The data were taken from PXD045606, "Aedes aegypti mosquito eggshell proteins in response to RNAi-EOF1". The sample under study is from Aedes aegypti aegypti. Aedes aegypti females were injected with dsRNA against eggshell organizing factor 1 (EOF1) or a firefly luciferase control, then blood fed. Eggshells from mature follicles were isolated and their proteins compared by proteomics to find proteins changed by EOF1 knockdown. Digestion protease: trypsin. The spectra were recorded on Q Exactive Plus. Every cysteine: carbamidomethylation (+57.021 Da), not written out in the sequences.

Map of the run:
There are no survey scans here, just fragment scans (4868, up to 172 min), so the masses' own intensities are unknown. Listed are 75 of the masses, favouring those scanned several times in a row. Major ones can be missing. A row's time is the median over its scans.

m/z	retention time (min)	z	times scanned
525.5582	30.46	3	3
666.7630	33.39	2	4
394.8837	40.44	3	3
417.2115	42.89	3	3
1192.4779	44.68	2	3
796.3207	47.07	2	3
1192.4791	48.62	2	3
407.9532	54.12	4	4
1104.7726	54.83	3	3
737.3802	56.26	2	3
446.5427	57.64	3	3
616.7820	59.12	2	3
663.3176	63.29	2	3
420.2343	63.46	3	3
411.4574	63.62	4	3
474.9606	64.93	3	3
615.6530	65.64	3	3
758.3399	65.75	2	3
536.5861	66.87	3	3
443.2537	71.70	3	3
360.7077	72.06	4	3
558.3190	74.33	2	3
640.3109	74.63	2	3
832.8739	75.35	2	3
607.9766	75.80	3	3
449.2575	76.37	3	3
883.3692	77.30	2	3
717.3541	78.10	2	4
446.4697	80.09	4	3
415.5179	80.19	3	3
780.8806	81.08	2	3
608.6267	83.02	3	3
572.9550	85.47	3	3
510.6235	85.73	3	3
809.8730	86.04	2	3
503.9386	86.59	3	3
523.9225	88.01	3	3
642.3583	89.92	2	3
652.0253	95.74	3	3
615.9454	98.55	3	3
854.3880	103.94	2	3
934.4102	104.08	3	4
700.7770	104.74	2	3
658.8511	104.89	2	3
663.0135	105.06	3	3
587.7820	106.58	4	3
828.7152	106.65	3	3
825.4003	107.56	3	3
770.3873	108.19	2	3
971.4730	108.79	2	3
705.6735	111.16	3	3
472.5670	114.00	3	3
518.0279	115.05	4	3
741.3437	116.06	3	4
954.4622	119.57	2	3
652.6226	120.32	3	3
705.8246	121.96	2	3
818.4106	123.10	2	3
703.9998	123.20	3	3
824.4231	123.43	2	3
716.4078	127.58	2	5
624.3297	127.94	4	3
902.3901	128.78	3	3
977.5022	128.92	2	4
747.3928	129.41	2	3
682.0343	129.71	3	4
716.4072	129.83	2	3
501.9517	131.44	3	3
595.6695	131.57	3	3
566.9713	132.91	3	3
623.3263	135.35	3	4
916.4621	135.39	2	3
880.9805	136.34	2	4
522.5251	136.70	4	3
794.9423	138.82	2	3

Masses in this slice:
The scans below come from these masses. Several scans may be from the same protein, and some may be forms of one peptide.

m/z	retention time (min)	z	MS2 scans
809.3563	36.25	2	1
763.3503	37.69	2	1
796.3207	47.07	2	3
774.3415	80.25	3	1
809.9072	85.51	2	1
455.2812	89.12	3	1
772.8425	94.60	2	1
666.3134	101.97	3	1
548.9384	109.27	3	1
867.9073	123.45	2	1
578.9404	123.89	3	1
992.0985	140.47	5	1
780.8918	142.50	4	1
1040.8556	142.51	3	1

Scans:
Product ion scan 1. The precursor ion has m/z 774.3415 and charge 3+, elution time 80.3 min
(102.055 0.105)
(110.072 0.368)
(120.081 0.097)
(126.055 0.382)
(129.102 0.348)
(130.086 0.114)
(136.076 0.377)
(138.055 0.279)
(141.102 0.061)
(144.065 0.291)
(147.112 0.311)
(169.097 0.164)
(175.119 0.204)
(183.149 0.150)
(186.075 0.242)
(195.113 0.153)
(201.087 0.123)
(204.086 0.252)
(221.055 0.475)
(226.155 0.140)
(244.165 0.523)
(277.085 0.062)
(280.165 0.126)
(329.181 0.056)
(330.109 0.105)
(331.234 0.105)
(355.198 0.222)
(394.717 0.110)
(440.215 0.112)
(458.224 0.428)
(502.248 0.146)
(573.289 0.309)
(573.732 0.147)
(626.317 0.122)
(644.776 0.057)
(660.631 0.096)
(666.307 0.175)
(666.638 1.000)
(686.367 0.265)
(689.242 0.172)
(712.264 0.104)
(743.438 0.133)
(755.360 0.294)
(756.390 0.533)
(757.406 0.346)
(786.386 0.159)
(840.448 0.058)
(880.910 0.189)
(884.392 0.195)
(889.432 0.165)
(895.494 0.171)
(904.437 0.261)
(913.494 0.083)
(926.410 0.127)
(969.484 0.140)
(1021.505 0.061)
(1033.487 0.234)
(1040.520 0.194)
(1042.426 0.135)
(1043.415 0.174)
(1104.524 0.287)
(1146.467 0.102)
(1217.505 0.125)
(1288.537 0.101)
Suggested sequence: KEAEPAEEM(ox)DAAEM(ox)ALAEEPK (99%)
From: Elongation factor 1-gamma (Q1HR56)
Fragment annotation: y2 (244.165), b4 (458.224), y1-H2O (129.102), y7 (757.406), y1 (147.112), y5 (573.289), b7 (755.360), y10 (1104.524), y6 (686.367), y8 (904.437), y9 (1033.487), y3-H2O (355.198), b8 (884.392), y10-CH4SO (1040.520), internal PAEEM(ox)D (689.242), b10 2+ (573.732), y4 (502.248), y2-H2O (226.155), y9-CH4SO (969.484), b11 (1217.505), b6 (626.317), y1-NH3 (130.086), b4-H2O (440.215), immonium E (102.055), b10 (1146.467), b12 (1288.537), y8-CH4SO (840.448), b12 2+ (644.776), b3 (329.181)

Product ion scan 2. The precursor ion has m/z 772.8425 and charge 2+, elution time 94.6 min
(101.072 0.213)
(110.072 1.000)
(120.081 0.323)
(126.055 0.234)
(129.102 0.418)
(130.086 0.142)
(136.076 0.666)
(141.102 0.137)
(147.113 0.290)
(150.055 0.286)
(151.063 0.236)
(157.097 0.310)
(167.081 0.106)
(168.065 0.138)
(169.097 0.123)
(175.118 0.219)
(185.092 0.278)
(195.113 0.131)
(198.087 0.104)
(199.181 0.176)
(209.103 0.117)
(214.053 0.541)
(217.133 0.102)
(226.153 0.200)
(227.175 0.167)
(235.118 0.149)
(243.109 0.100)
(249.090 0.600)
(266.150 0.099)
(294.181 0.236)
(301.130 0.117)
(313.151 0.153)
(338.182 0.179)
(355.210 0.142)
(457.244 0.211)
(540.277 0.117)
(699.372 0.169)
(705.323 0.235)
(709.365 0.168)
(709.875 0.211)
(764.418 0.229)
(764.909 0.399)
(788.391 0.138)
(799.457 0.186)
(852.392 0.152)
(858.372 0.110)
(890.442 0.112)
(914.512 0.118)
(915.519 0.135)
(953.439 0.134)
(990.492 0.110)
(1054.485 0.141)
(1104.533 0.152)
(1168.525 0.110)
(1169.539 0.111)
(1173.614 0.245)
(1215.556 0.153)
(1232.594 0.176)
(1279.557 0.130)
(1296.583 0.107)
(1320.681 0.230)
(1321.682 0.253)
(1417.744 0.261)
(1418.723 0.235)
Suggested sequence: TM(ox)QNTTFTM(ox)YFK (99%)
From: Saccharopine dehydrogenase NADP binding domain-containing protein (5576348, Q17GX0)
Fragment annotation: immonium Y (136.076), b2 (249.090), y1-H2O (129.102), immonium F (120.081), y1 (147.113), b2-CH4SO (185.092), y2 (294.181), y5 (705.323), immonium Q (101.072), y3 (457.244), y10-CH4SO (1232.594), b3-CH4SO (313.151), y6 (852.392), y9-CH4SO (1104.533), y1-NH3 (130.086), y8 (1054.485), y6-CH4SO (788.391), y7 (953.439), y10-NH3 (1279.557), y4-CH4SO (540.277), y8-CH4SO (990.492), y9 (1168.525), y10 (1296.583)

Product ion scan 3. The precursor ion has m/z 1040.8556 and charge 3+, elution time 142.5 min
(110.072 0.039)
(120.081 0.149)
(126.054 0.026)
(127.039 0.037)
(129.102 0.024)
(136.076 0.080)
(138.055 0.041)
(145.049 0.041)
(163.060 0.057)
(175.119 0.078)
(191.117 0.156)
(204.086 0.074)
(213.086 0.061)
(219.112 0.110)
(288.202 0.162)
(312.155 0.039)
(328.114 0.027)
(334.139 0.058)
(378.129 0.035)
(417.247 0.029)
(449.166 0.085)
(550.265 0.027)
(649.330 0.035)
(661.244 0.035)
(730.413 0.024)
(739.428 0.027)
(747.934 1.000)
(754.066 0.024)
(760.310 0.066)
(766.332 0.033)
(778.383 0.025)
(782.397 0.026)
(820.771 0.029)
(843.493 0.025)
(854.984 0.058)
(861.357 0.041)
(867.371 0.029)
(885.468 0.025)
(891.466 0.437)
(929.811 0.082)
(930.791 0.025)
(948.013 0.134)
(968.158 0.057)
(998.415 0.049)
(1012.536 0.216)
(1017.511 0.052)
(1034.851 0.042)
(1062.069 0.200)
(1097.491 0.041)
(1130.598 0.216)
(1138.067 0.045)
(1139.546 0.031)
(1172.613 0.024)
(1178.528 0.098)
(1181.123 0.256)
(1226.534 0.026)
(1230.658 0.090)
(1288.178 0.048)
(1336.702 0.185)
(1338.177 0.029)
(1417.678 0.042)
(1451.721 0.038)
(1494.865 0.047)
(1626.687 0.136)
Suggested sequence: AFDDPDVTHVEGEVDPVRDLAIIAEELR (99%)
From: Obg-like ATPase 1 (AaeL_AAEL002160, A0A1S4F0Y6)
Fragment annotation: y13 2+ (747.934), y21 2+ (1181.123), y20 2+ (1130.598), y18 2+ (1012.536), y19 2+ (1062.069), y24 2+ (1336.702), y2 (288.202), a2 (191.117), immonium F (120.081), b15 (1626.687), y17 2+ (948.013), b2 (219.112), y22 2+ (1230.658), b4 (449.166), y25 3+ (929.811), y1 (175.119), b7 (760.310), internal DP (213.086), b3 (334.139), y15 2+ (854.984), b9 (998.415), y23 2+ (1288.178), y13 (1494.865), prec-H2O 3+ (1034.851), b8 (861.357), b10 (1097.491), internal PDV (312.155), immonium H (110.072), y26 2+ (1451.721), internal FDD (378.129), b6 (661.244), internal PDVTHV (649.330), y3 (417.247), y13-NH3 2+ (739.428), internal PDVTH (550.265), internal DDP (328.114), b11 (1226.534), y7 (843.493), y21-NH3 2+ (1172.613), y6 (730.413)

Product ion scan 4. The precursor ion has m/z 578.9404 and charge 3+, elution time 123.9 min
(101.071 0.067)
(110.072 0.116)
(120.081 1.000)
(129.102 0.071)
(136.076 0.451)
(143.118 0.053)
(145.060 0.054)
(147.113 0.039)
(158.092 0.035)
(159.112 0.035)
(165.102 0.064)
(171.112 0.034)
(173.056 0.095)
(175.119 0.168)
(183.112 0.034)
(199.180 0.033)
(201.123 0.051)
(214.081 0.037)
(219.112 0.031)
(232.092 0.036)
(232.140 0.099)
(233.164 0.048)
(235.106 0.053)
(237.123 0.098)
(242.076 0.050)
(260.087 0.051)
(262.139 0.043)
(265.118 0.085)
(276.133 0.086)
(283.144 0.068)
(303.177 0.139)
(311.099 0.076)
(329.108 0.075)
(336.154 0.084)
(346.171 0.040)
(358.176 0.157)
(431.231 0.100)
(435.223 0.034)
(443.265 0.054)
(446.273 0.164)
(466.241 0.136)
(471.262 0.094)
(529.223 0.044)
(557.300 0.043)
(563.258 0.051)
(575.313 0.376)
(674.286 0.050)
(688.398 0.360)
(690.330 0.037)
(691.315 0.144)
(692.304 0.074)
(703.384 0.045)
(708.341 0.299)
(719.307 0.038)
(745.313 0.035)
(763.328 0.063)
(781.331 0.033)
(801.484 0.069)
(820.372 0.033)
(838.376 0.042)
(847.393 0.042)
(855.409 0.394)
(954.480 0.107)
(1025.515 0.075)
Suggested sequence: DGSSVTYAVFQNYAGR (99%)
From: Uncharacterized protein (5566896, A0A1S4EX07)
Fragment annotation: immonium F (120.081), immonium Y (136.076), y7 (855.409), y6 (708.341), y1 (175.119), y6-NH3 (691.315), y3 (303.177), y4 (466.241), y8 (954.480), y2 (232.140), internal TY-CO (237.123), b2 (173.056), internal FQ (276.133), internal TY (265.118), internal TYA (336.154), b4-H2O (329.108), y9 (1025.515), immonium Q (101.071), b8-H2O (763.328), a2 (145.060), internal YA (235.106), internal AV-CO (143.118), y5-NH3 (563.258), b3 (260.087), internal VT (201.123), b3-H2O (242.076), b6-H2O (529.223), y7-NH3 (838.376), a3 (232.092), y1-NH3 (158.092), internal VT-H2O (183.112), internal VTYA (435.223), internal AV (171.112), b8 (781.331)

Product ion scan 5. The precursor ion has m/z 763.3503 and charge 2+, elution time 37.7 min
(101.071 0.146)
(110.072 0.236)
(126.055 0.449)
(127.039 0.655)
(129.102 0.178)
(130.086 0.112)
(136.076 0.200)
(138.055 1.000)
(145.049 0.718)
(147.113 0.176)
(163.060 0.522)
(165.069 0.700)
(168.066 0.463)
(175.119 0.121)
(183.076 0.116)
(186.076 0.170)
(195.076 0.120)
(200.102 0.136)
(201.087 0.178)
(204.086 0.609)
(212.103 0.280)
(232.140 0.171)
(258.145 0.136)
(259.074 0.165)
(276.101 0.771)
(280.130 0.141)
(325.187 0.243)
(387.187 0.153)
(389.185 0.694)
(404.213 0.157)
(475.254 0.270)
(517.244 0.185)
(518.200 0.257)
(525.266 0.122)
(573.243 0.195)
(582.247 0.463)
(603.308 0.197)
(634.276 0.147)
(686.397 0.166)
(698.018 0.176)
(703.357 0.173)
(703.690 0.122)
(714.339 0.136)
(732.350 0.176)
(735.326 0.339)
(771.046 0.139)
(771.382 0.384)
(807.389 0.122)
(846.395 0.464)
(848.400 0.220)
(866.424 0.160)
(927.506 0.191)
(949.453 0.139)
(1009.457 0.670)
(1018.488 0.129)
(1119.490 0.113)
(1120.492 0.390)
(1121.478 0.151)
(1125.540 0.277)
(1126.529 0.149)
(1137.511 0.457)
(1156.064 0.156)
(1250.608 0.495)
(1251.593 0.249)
Suggested sequence: M(ox)QLQYNEQAQEK (99%)
From: Saccharopine dehydrogenase NADP binding domain-containing protein (5576348, Q17GX0)
Fragment annotation: b2 (276.101), b3 (389.185), y8 (1009.457), y10 (1250.608), y7 (846.395), y9 (1137.511), y9-NH3 (1120.492), b2-CH4SO (212.103), y4 (475.254), b3-CH4SO (325.187), immonium Y (136.076), y5 (603.308), b4 (517.244), y1-H2O (129.102), y1 (147.113), y6 (732.350), b2-NH3 (259.074), y3 (404.213), y3-NH3 (387.187), immonium Q (101.071), y6-H2O (714.339), y2-H2O (258.145), y1-NH3 (130.086)

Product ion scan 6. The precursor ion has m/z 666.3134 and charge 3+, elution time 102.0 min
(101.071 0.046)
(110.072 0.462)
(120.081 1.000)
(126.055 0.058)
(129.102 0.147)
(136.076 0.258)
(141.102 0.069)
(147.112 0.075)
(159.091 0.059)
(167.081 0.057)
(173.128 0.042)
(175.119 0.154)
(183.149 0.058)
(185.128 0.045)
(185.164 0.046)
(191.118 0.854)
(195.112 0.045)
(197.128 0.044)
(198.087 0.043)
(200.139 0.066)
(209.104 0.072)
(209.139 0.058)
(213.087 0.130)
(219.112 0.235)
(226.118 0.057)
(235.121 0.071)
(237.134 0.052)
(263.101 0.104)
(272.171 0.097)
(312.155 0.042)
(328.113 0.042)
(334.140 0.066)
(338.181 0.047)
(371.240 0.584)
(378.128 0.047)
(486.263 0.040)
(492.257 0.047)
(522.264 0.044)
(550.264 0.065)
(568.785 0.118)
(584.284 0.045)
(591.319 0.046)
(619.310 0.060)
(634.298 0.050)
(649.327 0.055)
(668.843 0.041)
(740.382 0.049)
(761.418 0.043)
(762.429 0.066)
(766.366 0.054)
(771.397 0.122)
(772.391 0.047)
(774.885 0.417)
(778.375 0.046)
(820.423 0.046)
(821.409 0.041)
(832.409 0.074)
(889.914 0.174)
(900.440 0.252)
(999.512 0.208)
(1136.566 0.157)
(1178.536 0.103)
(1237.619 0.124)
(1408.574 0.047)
Compared with scan 3, the neutral mass is about 1123.63 Da lighter. Recurring here: scan 3's b2, b3 and y1. Shifted by that mass, divided by the ion's charge: scan 3's y13 to 371.240 (y3 here), y20 2+ to 568.785 (y10 2+ here), y21 2+ to 619.310 (y11 2+ here), y22 2+ to 668.843 (y12 2+ here), y24 2+ to 774.885 (y14 2+ here).
Suggested sequence: AFDDPDVTHVEGEVDPVR (99%)
From: Obg-like ATPase 1 (AaeL_AAEL002160, A0A1S4F0Y6)
Fragment annotation: immonium F (120.081), a2 (191.118), y3 (371.240), immonium H (110.072), y14 2+ (774.885), y8 (900.440), b2 (219.112), y9 (999.512), y16 2+ (889.914), y10 (1136.566), y1 (175.119), internal DP (213.087), y11 (1237.619), y7 (771.397), y10 2+ (568.785), internal FD (263.101), y15 2+ (832.409), y4-NH3 2+ (235.121), b3 (334.140), internal PDVTH (550.264), y11 2+ (619.310), internal HV-CO (209.139), internal PDVTHV (649.327), y14-NH3 2+ (766.366), internal HV (237.134), internal FDD (378.128), internal VTH (338.181), internal PV (197.128), internal PDV (312.155), internal DDP (328.113), y12 2+ (668.843), y4 (486.263)

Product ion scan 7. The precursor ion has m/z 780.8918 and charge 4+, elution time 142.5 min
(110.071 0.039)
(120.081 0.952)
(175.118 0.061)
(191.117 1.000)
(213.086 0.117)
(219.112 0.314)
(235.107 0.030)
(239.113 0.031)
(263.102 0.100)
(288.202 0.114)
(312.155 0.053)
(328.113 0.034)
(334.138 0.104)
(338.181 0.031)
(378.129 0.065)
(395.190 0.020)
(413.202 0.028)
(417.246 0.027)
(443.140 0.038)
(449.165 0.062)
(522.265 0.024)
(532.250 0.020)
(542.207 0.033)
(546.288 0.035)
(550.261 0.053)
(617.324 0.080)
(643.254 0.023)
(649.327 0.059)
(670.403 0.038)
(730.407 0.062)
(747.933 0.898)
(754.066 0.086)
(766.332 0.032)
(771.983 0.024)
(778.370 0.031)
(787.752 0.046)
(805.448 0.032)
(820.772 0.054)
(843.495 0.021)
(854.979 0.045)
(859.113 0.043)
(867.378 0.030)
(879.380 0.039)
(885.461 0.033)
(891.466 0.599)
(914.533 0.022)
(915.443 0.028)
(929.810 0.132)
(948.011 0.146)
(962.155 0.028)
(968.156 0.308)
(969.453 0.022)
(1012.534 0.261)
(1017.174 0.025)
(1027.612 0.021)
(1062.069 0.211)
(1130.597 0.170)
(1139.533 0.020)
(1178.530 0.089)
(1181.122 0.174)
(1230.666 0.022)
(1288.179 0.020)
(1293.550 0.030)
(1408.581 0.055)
Same neutral mass as scan 3, in a different charge state and at about the same time. The peaks in common include that scan's y17 2+, y18 2+, y19 2+, y20 2+, y21 2+, y22 2+, y23 2+ and y25 3+.
Suggested sequence: AFDDPDVTHVEGEVDPVRDLAIIAEELR (99%)
From: Obg-like ATPase 1 (AaeL_AAEL002160, A0A1S4F0Y6)
Fragment annotation: a2 (191.117), immonium F (120.081), y13 2+ (747.933), y24 3+ (891.466), b2 (219.112), y26 3+ (968.156), y18 2+ (1012.534), y19 2+ (1062.069), y21 2+ (1181.122), y20 2+ (1130.597), y17 2+ (948.011), y25 3+ (929.810), internal DP (213.086), y2 (288.202), b3 (334.138), internal FD (263.102), y20 3+ (754.066), y5 (617.324), internal FDD (378.129), y6 (730.407), b4 (449.165), y1 (175.118), internal PDVTHV (649.327), y22 3+ (820.772), internal PDV (312.155), internal PDVTH (550.261), y21 3+ (787.752), y15 2+ (854.979), y23 3+ (859.113), immonium H (110.071), internal DDPD (443.140), y4 (546.288), internal DDP (328.113), y14 2+ (805.448), internal TH (239.113), internal VTH (338.181), internal FD-CO (235.107), internal PDVT (413.202), y3 (417.246), y27 3+ (1017.174), y8 (914.533), y22 2+ (1230.666), y7 (843.495), y9 (1027.612), b21 2+ (1139.533), y23 2+ (1288.179)

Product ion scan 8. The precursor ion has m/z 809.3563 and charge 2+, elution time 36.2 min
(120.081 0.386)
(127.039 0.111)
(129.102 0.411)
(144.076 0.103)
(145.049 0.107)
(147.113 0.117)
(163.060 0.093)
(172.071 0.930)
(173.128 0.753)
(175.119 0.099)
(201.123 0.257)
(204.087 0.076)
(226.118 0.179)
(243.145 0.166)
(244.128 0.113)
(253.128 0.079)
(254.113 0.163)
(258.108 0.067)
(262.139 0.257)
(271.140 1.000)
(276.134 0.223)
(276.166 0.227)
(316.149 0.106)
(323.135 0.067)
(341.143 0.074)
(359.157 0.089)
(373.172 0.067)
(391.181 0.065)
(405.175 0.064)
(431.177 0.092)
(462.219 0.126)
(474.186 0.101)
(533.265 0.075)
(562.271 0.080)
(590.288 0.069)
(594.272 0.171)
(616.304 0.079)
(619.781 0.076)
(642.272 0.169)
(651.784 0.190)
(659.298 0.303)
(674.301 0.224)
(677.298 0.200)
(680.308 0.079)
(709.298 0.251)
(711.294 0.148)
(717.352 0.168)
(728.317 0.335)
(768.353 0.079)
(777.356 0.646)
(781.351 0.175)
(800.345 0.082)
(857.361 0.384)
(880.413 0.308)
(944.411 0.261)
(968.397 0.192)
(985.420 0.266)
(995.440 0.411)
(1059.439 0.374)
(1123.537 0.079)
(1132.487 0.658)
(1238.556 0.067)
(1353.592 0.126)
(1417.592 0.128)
Suggested sequence: SIDDKDYTM(ox)QETR (99%)
From: Uncharacterized protein (5566896, A0A1S4EX07)
Fragment annotation: a2 (173.128), prec-CH4SO 2+ (777.356), y8-CH4SO (995.440), y8 (1059.439), y7-CH4SO (880.413), y7 (944.411), b2 (201.123), y11 2+ (709.298), y2 (276.166), b6 (674.301), y11-CH4SO 2+ (677.298), y10 2+ (651.784), y6 (781.351), y9 2+ (594.272), y6-CH4SO (717.352), y11 (1417.592), y11-CH4SO (1353.592), b3 (316.149), internal DDKD (474.186), y1 (175.119), b4 (431.177), internal DDK (359.157), prec-H2O 2+ (800.345), y9-CH4SO 2+ (562.271), y5-CH4SO (616.304), y5 (680.308), y9-CH4SO (1123.537), y4 (533.265), y10-CH4SO (1238.556), y6 2+ (391.181)

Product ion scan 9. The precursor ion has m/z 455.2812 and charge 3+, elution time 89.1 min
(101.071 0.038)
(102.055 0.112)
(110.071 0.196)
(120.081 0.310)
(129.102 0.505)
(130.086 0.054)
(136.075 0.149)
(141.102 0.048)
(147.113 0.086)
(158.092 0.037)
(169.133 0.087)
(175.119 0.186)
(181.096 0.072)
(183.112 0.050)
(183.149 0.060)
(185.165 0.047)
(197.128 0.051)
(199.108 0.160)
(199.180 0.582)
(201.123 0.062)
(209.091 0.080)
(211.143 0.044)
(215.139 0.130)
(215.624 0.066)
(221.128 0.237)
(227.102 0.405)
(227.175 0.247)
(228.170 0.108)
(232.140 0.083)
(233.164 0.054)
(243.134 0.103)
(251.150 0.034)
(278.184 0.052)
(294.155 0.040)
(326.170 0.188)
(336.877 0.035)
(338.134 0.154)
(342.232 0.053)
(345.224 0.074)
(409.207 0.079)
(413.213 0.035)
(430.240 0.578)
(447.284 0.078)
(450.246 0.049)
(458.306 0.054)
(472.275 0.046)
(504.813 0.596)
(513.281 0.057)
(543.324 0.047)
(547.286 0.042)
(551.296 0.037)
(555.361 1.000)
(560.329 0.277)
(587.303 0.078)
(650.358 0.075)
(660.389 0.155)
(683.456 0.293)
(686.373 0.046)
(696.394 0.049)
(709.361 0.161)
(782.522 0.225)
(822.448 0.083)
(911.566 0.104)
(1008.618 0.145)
Suggested sequence: ILEPEVKPLIGR (99%)
From: Obg-like ATPase 1 (AaeL_AAEL002160, A0A1S4F0Y6)
Fragment annotation: y5 (555.361), y9 2+ (504.813), a2 (199.180), internal EP (227.102), y6 (683.456), y10-H2O 2+ (560.329), b2 (227.175), y7 (782.522), internal PEV (326.170), y1 (175.119), internal EP-CO (199.108), y9 (1008.618), internal LE-CO (215.139), immonium E (102.055), internal VK (228.170), y8 (911.566), internal LE (243.134), y2 (232.140), internal EP-H2O (209.091), y8-H2O 2+ (447.284), y3 (345.224), internal PL-CO (183.149), y4 (458.306), y6 2+ (342.232), y5 2+ (278.184), internal PL (211.143), y1-NH3 (158.092), y9 3+ (336.877)

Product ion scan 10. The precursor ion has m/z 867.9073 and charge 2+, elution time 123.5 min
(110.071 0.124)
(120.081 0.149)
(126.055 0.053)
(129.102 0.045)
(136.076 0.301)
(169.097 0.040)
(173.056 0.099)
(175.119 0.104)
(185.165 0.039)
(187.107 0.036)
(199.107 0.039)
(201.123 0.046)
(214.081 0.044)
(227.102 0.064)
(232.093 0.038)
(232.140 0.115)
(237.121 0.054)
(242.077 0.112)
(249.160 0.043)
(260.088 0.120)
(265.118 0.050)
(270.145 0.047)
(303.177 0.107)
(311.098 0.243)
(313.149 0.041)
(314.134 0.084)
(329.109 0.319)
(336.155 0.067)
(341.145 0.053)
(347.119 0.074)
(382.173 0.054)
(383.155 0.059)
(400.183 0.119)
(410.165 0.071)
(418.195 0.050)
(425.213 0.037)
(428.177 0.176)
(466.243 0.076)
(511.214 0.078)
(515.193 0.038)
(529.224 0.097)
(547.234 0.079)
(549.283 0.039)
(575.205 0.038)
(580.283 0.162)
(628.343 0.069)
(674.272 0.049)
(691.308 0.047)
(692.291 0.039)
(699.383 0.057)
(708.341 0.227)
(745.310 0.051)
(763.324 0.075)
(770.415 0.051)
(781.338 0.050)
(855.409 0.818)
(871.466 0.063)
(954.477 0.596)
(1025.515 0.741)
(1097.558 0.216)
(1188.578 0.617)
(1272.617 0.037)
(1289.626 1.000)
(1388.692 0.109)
The same neutral mass as scan 4, in a different charge state and at about the same time. Recurring here: scan 4's y1, y2, y3, y4, y6, y7, y8 and y9.
Suggested sequence: DGSSVTYAVFQNYAGR (99%)
From: Uncharacterized protein (5566896, A0A1S4EX07)
Fragment annotation: y11 (1289.626), y7 (855.409), y9 (1025.515), y10 (1188.578), y8 (954.477), b4-H2O (329.109), immonium Y (136.076), y6 (708.341), b5-H2O (428.177), y5 (580.283), immonium F (120.081), b3 (260.088), y2 (232.140), b3-H2O (242.077), y12 (1388.692), y3 (303.177), y1 (175.119), b2 (173.056), b6-H2O (529.224), b6 (547.234), y4 (466.243), b8-H2O (763.324), b4 (347.119), internal TYA (336.155), internal TY-CO (237.121), internal TY (265.118), b8 (781.338), y6-NH3 (691.308), internal VT (201.123), internal SV-H2O (169.097), b7-H2O (692.291), a3 (232.093), internal SV (187.107)

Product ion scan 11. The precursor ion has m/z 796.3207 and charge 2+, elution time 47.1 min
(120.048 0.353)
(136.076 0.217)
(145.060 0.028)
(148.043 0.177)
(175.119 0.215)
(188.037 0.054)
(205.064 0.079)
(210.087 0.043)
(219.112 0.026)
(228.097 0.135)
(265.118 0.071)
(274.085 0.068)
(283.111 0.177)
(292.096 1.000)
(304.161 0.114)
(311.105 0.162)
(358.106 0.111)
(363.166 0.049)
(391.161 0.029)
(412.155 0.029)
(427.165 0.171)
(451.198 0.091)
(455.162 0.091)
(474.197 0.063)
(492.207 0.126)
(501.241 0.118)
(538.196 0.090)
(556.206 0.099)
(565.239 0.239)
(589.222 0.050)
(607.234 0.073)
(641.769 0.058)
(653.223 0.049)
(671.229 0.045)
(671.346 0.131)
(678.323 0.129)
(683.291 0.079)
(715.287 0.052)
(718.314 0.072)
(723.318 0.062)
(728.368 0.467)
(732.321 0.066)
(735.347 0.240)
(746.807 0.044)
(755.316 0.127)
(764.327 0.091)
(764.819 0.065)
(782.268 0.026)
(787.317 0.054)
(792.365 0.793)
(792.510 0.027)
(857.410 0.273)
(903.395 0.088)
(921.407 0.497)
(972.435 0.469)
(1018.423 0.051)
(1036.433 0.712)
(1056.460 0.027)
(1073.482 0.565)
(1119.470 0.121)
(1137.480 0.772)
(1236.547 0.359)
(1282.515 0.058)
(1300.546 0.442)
Suggested sequence: SGM(ox)YTDEGGLNM(ox)ER (99%)
From: Uncharacterized protein (5566896, A0A1S4EX07)
Fragment annotation: b3 (292.096), y7 (792.365), y10 (1137.480), y9 (1036.433), y10-CH4SO (1073.482), y8 (921.407), y9-CH4SO (972.435), y7-CH4SO (728.368), y11 (1300.546), y11-CH4SO (1236.547), y8-CH4SO (857.410), y6 (735.347), y4 (565.239), immonium Y (136.076), y1 (175.119), internal M(ox)Y-CO (283.111), a4 (427.165), internal M(ox)Y (311.105), b3-CH4SO (228.097), y6-CH4SO (671.346), y5 (678.323), b5-CH4SO (492.207), y10-H2O (1119.470), y4-CH4SO (501.241), y2 (304.161), b5 (556.206), b4 (455.162), y3 (451.198), b5-H2O (538.196), y8-H2O (903.395), internal GM(ox) (205.064), b6-CH4SO (607.234), y6-NH3 (718.314), internal YT (265.118), b3-H2O (274.085), y11-H2O 2+ (641.769), prec-H2O 2+ (787.317), y12-H2O 2+ (715.287), y9-H2O (1018.423), b6-H2O (653.223), b6 (671.229), b4-CH4SO (391.161), internal M(ox)YT (412.155), b2 (145.060), b7-H2O (782.268)

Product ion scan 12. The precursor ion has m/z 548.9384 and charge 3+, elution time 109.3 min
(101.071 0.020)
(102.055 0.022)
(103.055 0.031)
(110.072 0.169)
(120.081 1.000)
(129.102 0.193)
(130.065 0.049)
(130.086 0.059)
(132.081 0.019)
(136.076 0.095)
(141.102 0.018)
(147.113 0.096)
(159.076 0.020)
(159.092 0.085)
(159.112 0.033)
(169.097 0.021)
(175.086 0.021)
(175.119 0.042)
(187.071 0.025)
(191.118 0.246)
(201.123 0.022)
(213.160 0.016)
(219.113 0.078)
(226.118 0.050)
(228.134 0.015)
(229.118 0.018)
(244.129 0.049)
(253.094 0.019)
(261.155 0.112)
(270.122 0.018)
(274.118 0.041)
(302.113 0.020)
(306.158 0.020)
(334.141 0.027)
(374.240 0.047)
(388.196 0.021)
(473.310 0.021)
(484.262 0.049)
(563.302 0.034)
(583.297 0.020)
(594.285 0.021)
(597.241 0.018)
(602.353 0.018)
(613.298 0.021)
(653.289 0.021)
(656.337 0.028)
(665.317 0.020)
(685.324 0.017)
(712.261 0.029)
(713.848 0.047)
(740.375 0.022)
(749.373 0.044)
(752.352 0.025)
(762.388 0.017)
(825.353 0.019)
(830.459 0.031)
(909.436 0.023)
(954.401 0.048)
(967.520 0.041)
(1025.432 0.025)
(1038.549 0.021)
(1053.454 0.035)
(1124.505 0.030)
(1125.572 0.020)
Suggested sequence: FADWSAHDIEVLNK (99%)
From: Obg-like ATPase 1 (AaeL_AAEL002160, A0A1S4F0Y6)
Fragment annotation: immonium F (120.081), a2 (191.118), y1-H2O (129.102), immonium H (110.072), y2 (261.155), y1 (147.113), immonium W (159.092), b2 (219.113), y1-NH3 (130.086), y8 2+ (484.262), y2-NH3 (244.129), y3 (374.240), y12 2+ (713.848), y13 2+ (749.373), y8 (967.520), internal WS (274.118), y10 2+ (563.302), y7 (830.459), y11 2+ (656.337), b3 (334.141), internal AD (187.071), b9-H2O (1025.432), immonium E (102.055), y13-H2O 2+ (740.375), internal DI-CO (201.123), y9 (1038.549), y4 (473.310), y10 (1125.572), internal DW (302.113), internal SA (159.076), internal HD (253.094), internal DI (229.118), y5 (602.353), internal VL (213.160), internal LN (228.134)

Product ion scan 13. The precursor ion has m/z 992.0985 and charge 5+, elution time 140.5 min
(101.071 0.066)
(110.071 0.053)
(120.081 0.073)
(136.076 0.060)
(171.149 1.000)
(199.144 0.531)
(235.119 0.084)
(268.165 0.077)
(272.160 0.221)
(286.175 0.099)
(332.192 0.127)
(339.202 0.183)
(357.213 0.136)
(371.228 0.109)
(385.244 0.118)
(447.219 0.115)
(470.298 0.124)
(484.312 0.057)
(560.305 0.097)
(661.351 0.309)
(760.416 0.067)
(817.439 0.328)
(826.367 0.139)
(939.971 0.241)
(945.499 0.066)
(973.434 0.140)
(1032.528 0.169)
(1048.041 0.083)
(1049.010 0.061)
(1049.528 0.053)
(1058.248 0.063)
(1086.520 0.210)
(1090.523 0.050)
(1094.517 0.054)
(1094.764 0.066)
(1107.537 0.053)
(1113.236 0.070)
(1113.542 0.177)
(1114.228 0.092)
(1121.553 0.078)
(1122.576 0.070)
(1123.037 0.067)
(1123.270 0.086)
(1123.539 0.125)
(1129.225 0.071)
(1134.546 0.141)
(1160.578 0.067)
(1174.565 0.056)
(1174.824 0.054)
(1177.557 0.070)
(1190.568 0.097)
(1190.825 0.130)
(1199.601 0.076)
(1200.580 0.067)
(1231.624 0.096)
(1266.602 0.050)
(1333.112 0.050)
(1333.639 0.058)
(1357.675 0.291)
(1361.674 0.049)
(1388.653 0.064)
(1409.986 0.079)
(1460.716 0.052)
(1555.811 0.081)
Suggested sequence: GQLEDIVEHMRRFSWPDYLVFVTMLFLCILIGIYFGFM(ox)QR (45%); GQLEDIVEHMRRFSWPDYLVFVTM(ox)LFLCILIGIYFGFMQR (10%)
Localization is not certain.
From: AAEL012691-PA (AaeL_AAEL012691, A0A1S4FX91), if the peptide is right
Fragment annotation for the leading candidate: y9 (1134.546), b29 3+ (1199.601), immonium F (120.081), immonium Q (101.071), b17 2+ (1049.010), immonium Y (136.076), immonium H (110.071)

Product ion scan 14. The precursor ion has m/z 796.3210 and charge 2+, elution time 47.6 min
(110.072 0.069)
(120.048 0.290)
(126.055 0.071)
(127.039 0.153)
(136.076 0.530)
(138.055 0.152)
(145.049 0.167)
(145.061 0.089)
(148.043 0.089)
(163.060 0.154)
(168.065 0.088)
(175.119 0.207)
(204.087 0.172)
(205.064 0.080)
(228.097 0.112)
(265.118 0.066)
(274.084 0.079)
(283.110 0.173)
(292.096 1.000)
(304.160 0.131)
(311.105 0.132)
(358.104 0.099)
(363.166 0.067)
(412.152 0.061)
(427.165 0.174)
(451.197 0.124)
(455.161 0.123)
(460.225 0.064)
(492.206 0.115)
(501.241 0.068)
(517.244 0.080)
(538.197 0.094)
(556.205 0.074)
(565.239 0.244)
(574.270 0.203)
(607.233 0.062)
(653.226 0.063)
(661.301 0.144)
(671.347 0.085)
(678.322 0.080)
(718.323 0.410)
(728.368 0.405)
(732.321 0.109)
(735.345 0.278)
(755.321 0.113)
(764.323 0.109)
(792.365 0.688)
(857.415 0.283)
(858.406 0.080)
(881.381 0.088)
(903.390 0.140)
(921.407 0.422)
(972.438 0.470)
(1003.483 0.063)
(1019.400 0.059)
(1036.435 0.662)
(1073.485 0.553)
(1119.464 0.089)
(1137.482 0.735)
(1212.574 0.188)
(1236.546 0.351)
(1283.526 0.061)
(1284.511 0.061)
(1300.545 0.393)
Same precursor as scan 11. Recurring here: scan 11's y4, y5, y6, y7, y8, y9, y10 and y11.
Suggested sequence: SGM(ox)YTDEGGLNM(ox)ER (99%)
From: Uncharacterized protein (5566896, A0A1S4EX07)
Fragment annotation: b3 (292.096), y10 (1137.482), y7 (792.365), y9 (1036.435), y10-CH4SO (1073.485), immonium Y (136.076), y9-CH4SO (972.438), y8 (921.407), y6-NH3 (718.323), y7-CH4SO (728.368), y11 (1300.545), y11-CH4SO (1236.546), y8-CH4SO (857.415), y6 (735.345), y4 (565.239), y1 (175.119), a4 (427.165), internal M(ox)Y-CO (283.110), y5-NH3 (661.301), y8-H2O (903.390), internal M(ox)Y (311.105), y2 (304.160), y3 (451.197), b4 (455.161), b5-CH4SO (492.206), b3-CH4SO (228.097), prec-CH4SO 2+ (764.323), b5-H2O (538.197), b2 (145.061), y10-H2O (1119.464), y6-CH4SO (671.347), internal GM(ox) (205.064), y5 (678.322), b3-H2O (274.084), b5 (556.205), y4-CH4SO (501.241), internal YT (265.118), b6-H2O (653.226), b6-CH4SO (607.233), y11-NH3 (1283.526), internal M(ox)YT (412.152), y9-NH3 (1019.400)
Another precursor seems to contribute: GGGGGGYGSGGSSYGSGGGSYGSGGGGGGGR (3+), giving y6 (460.225), y7 (517.244), y8 (574.270), y11 (881.381)

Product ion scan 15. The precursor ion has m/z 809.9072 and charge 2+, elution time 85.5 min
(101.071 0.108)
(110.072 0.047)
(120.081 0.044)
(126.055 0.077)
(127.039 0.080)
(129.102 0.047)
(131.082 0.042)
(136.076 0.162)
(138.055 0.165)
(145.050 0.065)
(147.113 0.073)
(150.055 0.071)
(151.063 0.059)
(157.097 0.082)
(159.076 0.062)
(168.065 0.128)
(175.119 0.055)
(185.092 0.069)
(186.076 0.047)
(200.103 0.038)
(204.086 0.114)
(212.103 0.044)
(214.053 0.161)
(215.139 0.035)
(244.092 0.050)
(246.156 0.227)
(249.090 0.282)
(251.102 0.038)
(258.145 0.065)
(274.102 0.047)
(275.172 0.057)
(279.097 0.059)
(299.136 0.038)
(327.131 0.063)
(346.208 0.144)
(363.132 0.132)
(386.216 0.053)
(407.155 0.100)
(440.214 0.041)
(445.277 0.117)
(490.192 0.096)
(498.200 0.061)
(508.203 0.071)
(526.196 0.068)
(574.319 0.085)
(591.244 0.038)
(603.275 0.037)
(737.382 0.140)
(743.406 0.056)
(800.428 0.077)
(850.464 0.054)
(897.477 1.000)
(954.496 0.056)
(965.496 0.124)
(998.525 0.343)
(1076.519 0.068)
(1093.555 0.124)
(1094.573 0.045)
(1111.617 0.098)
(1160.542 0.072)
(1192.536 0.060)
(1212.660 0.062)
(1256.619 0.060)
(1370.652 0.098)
Suggested sequence: YDQTLTPGPATIDAR (99%)
From: Uncharacterized protein (5566896, A0A1S4EX07)
Fragment annotation: y9 (897.477), y10 (998.525), y2 (246.156), immonium Y (136.076), immonium Q (101.071), b3 (407.155), y11 (1111.617), b4-H2O (490.192), y8 (800.428), b4 (508.203), y12 (1212.660), b2 (279.097), y7 (743.406), y1 (175.119), a2 (251.102), b5-H2O (603.275)
Another precursor seems to contribute: TM(ox)NYQDIYEVAQK (2+), giving y1 (147.113), b2 (249.090), y2 (275.172), y3 (346.208), b3 (363.132), y4 (445.277), b4 (526.196), y5 (574.319), y6 (737.382), y7 (850.464), y8 (965.496), y9 (1093.555), y10 (1256.619), y11 (1370.652)

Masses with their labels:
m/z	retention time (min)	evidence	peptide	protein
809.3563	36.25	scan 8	SIDDKDYTM(ox)QETR	Uncharacterized protein (A0A1S4EX07)
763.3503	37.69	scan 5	M(ox)QLQYNEQAQEK	Saccharopine dehydrogenase NADP binding domain-containing protein (Q17GX0)
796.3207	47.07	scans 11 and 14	SGM(ox)YTDEGGLNM(ox)ER	Uncharacterized protein (A0A1S4EX07)
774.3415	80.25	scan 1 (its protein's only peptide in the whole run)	KEAEPAEEM(ox)DAAEM(ox)ALAEEPK	Elongation factor 1-gamma (Q1HR56) (rests on one peptide)
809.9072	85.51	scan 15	YDQTLTPGPATIDAR	Uncharacterized protein (A0A1S4EX07)
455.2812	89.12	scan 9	ILEPEVKPLIGR	Obg-like ATPase 1 (A0A1S4F0Y6)
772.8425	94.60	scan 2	TM(ox)QNTTFTM(ox)YFK	Saccharopine dehydrogenase NADP binding domain-containing protein (Q17GX0)
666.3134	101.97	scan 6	AFDDPDVTHVEGEVDPVR	Obg-like ATPase 1 (A0A1S4F0Y6)
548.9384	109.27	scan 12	FADWSAHDIEVLNK	Obg-like ATPase 1 (A0A1S4F0Y6)
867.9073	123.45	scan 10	DGSSVTYAVFQNYAGR	Uncharacterized protein (A0A1S4EX07)
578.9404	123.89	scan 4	DGSSVTYAVFQNYAGR	Uncharacterized protein (A0A1S4EX07)
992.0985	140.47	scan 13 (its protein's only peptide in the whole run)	GQLEDIVEHMRRFSWPDYLVFVTMLFLCILIGIYFGFM(ox)QR (only a guess)	AAEL012691-PA (A0A1S4FX91), if the peptide is right (rests on one peptide)
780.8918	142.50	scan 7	AFDDPDVTHVEGEVDPVRDLAIIAEELR	Obg-like ATPase 1 (A0A1S4F0Y6)
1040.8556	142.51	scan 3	AFDDPDVTHVEGEVDPVRDLAIIAEELR	Obg-like ATPase 1 (A0A1S4F0Y6)

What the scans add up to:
- Scans 2 and 5: 2 peptides of Saccharopine dehydrogenase NADP binding domain-containing protein (5576348, Q17GX0). These scans cover residues 124-135 and 324-335 of its 425 residues.
- Scans 3, 6, 7, 9 and 12: 4 peptides of Obg-like ATPase 1 (AaeL_AAEL002160, A0A1S4F0Y6). These scans cover residues 6-17, 125-152 and 201-214 of its 398 residues.
- Scans 4, 8, 10, 11, 14 and 15: 4 peptides of Uncharacterized protein (5566896, A0A1S4EX07). These scans cover residues 155-167, 177-190 and 238-268 of its 279 residues.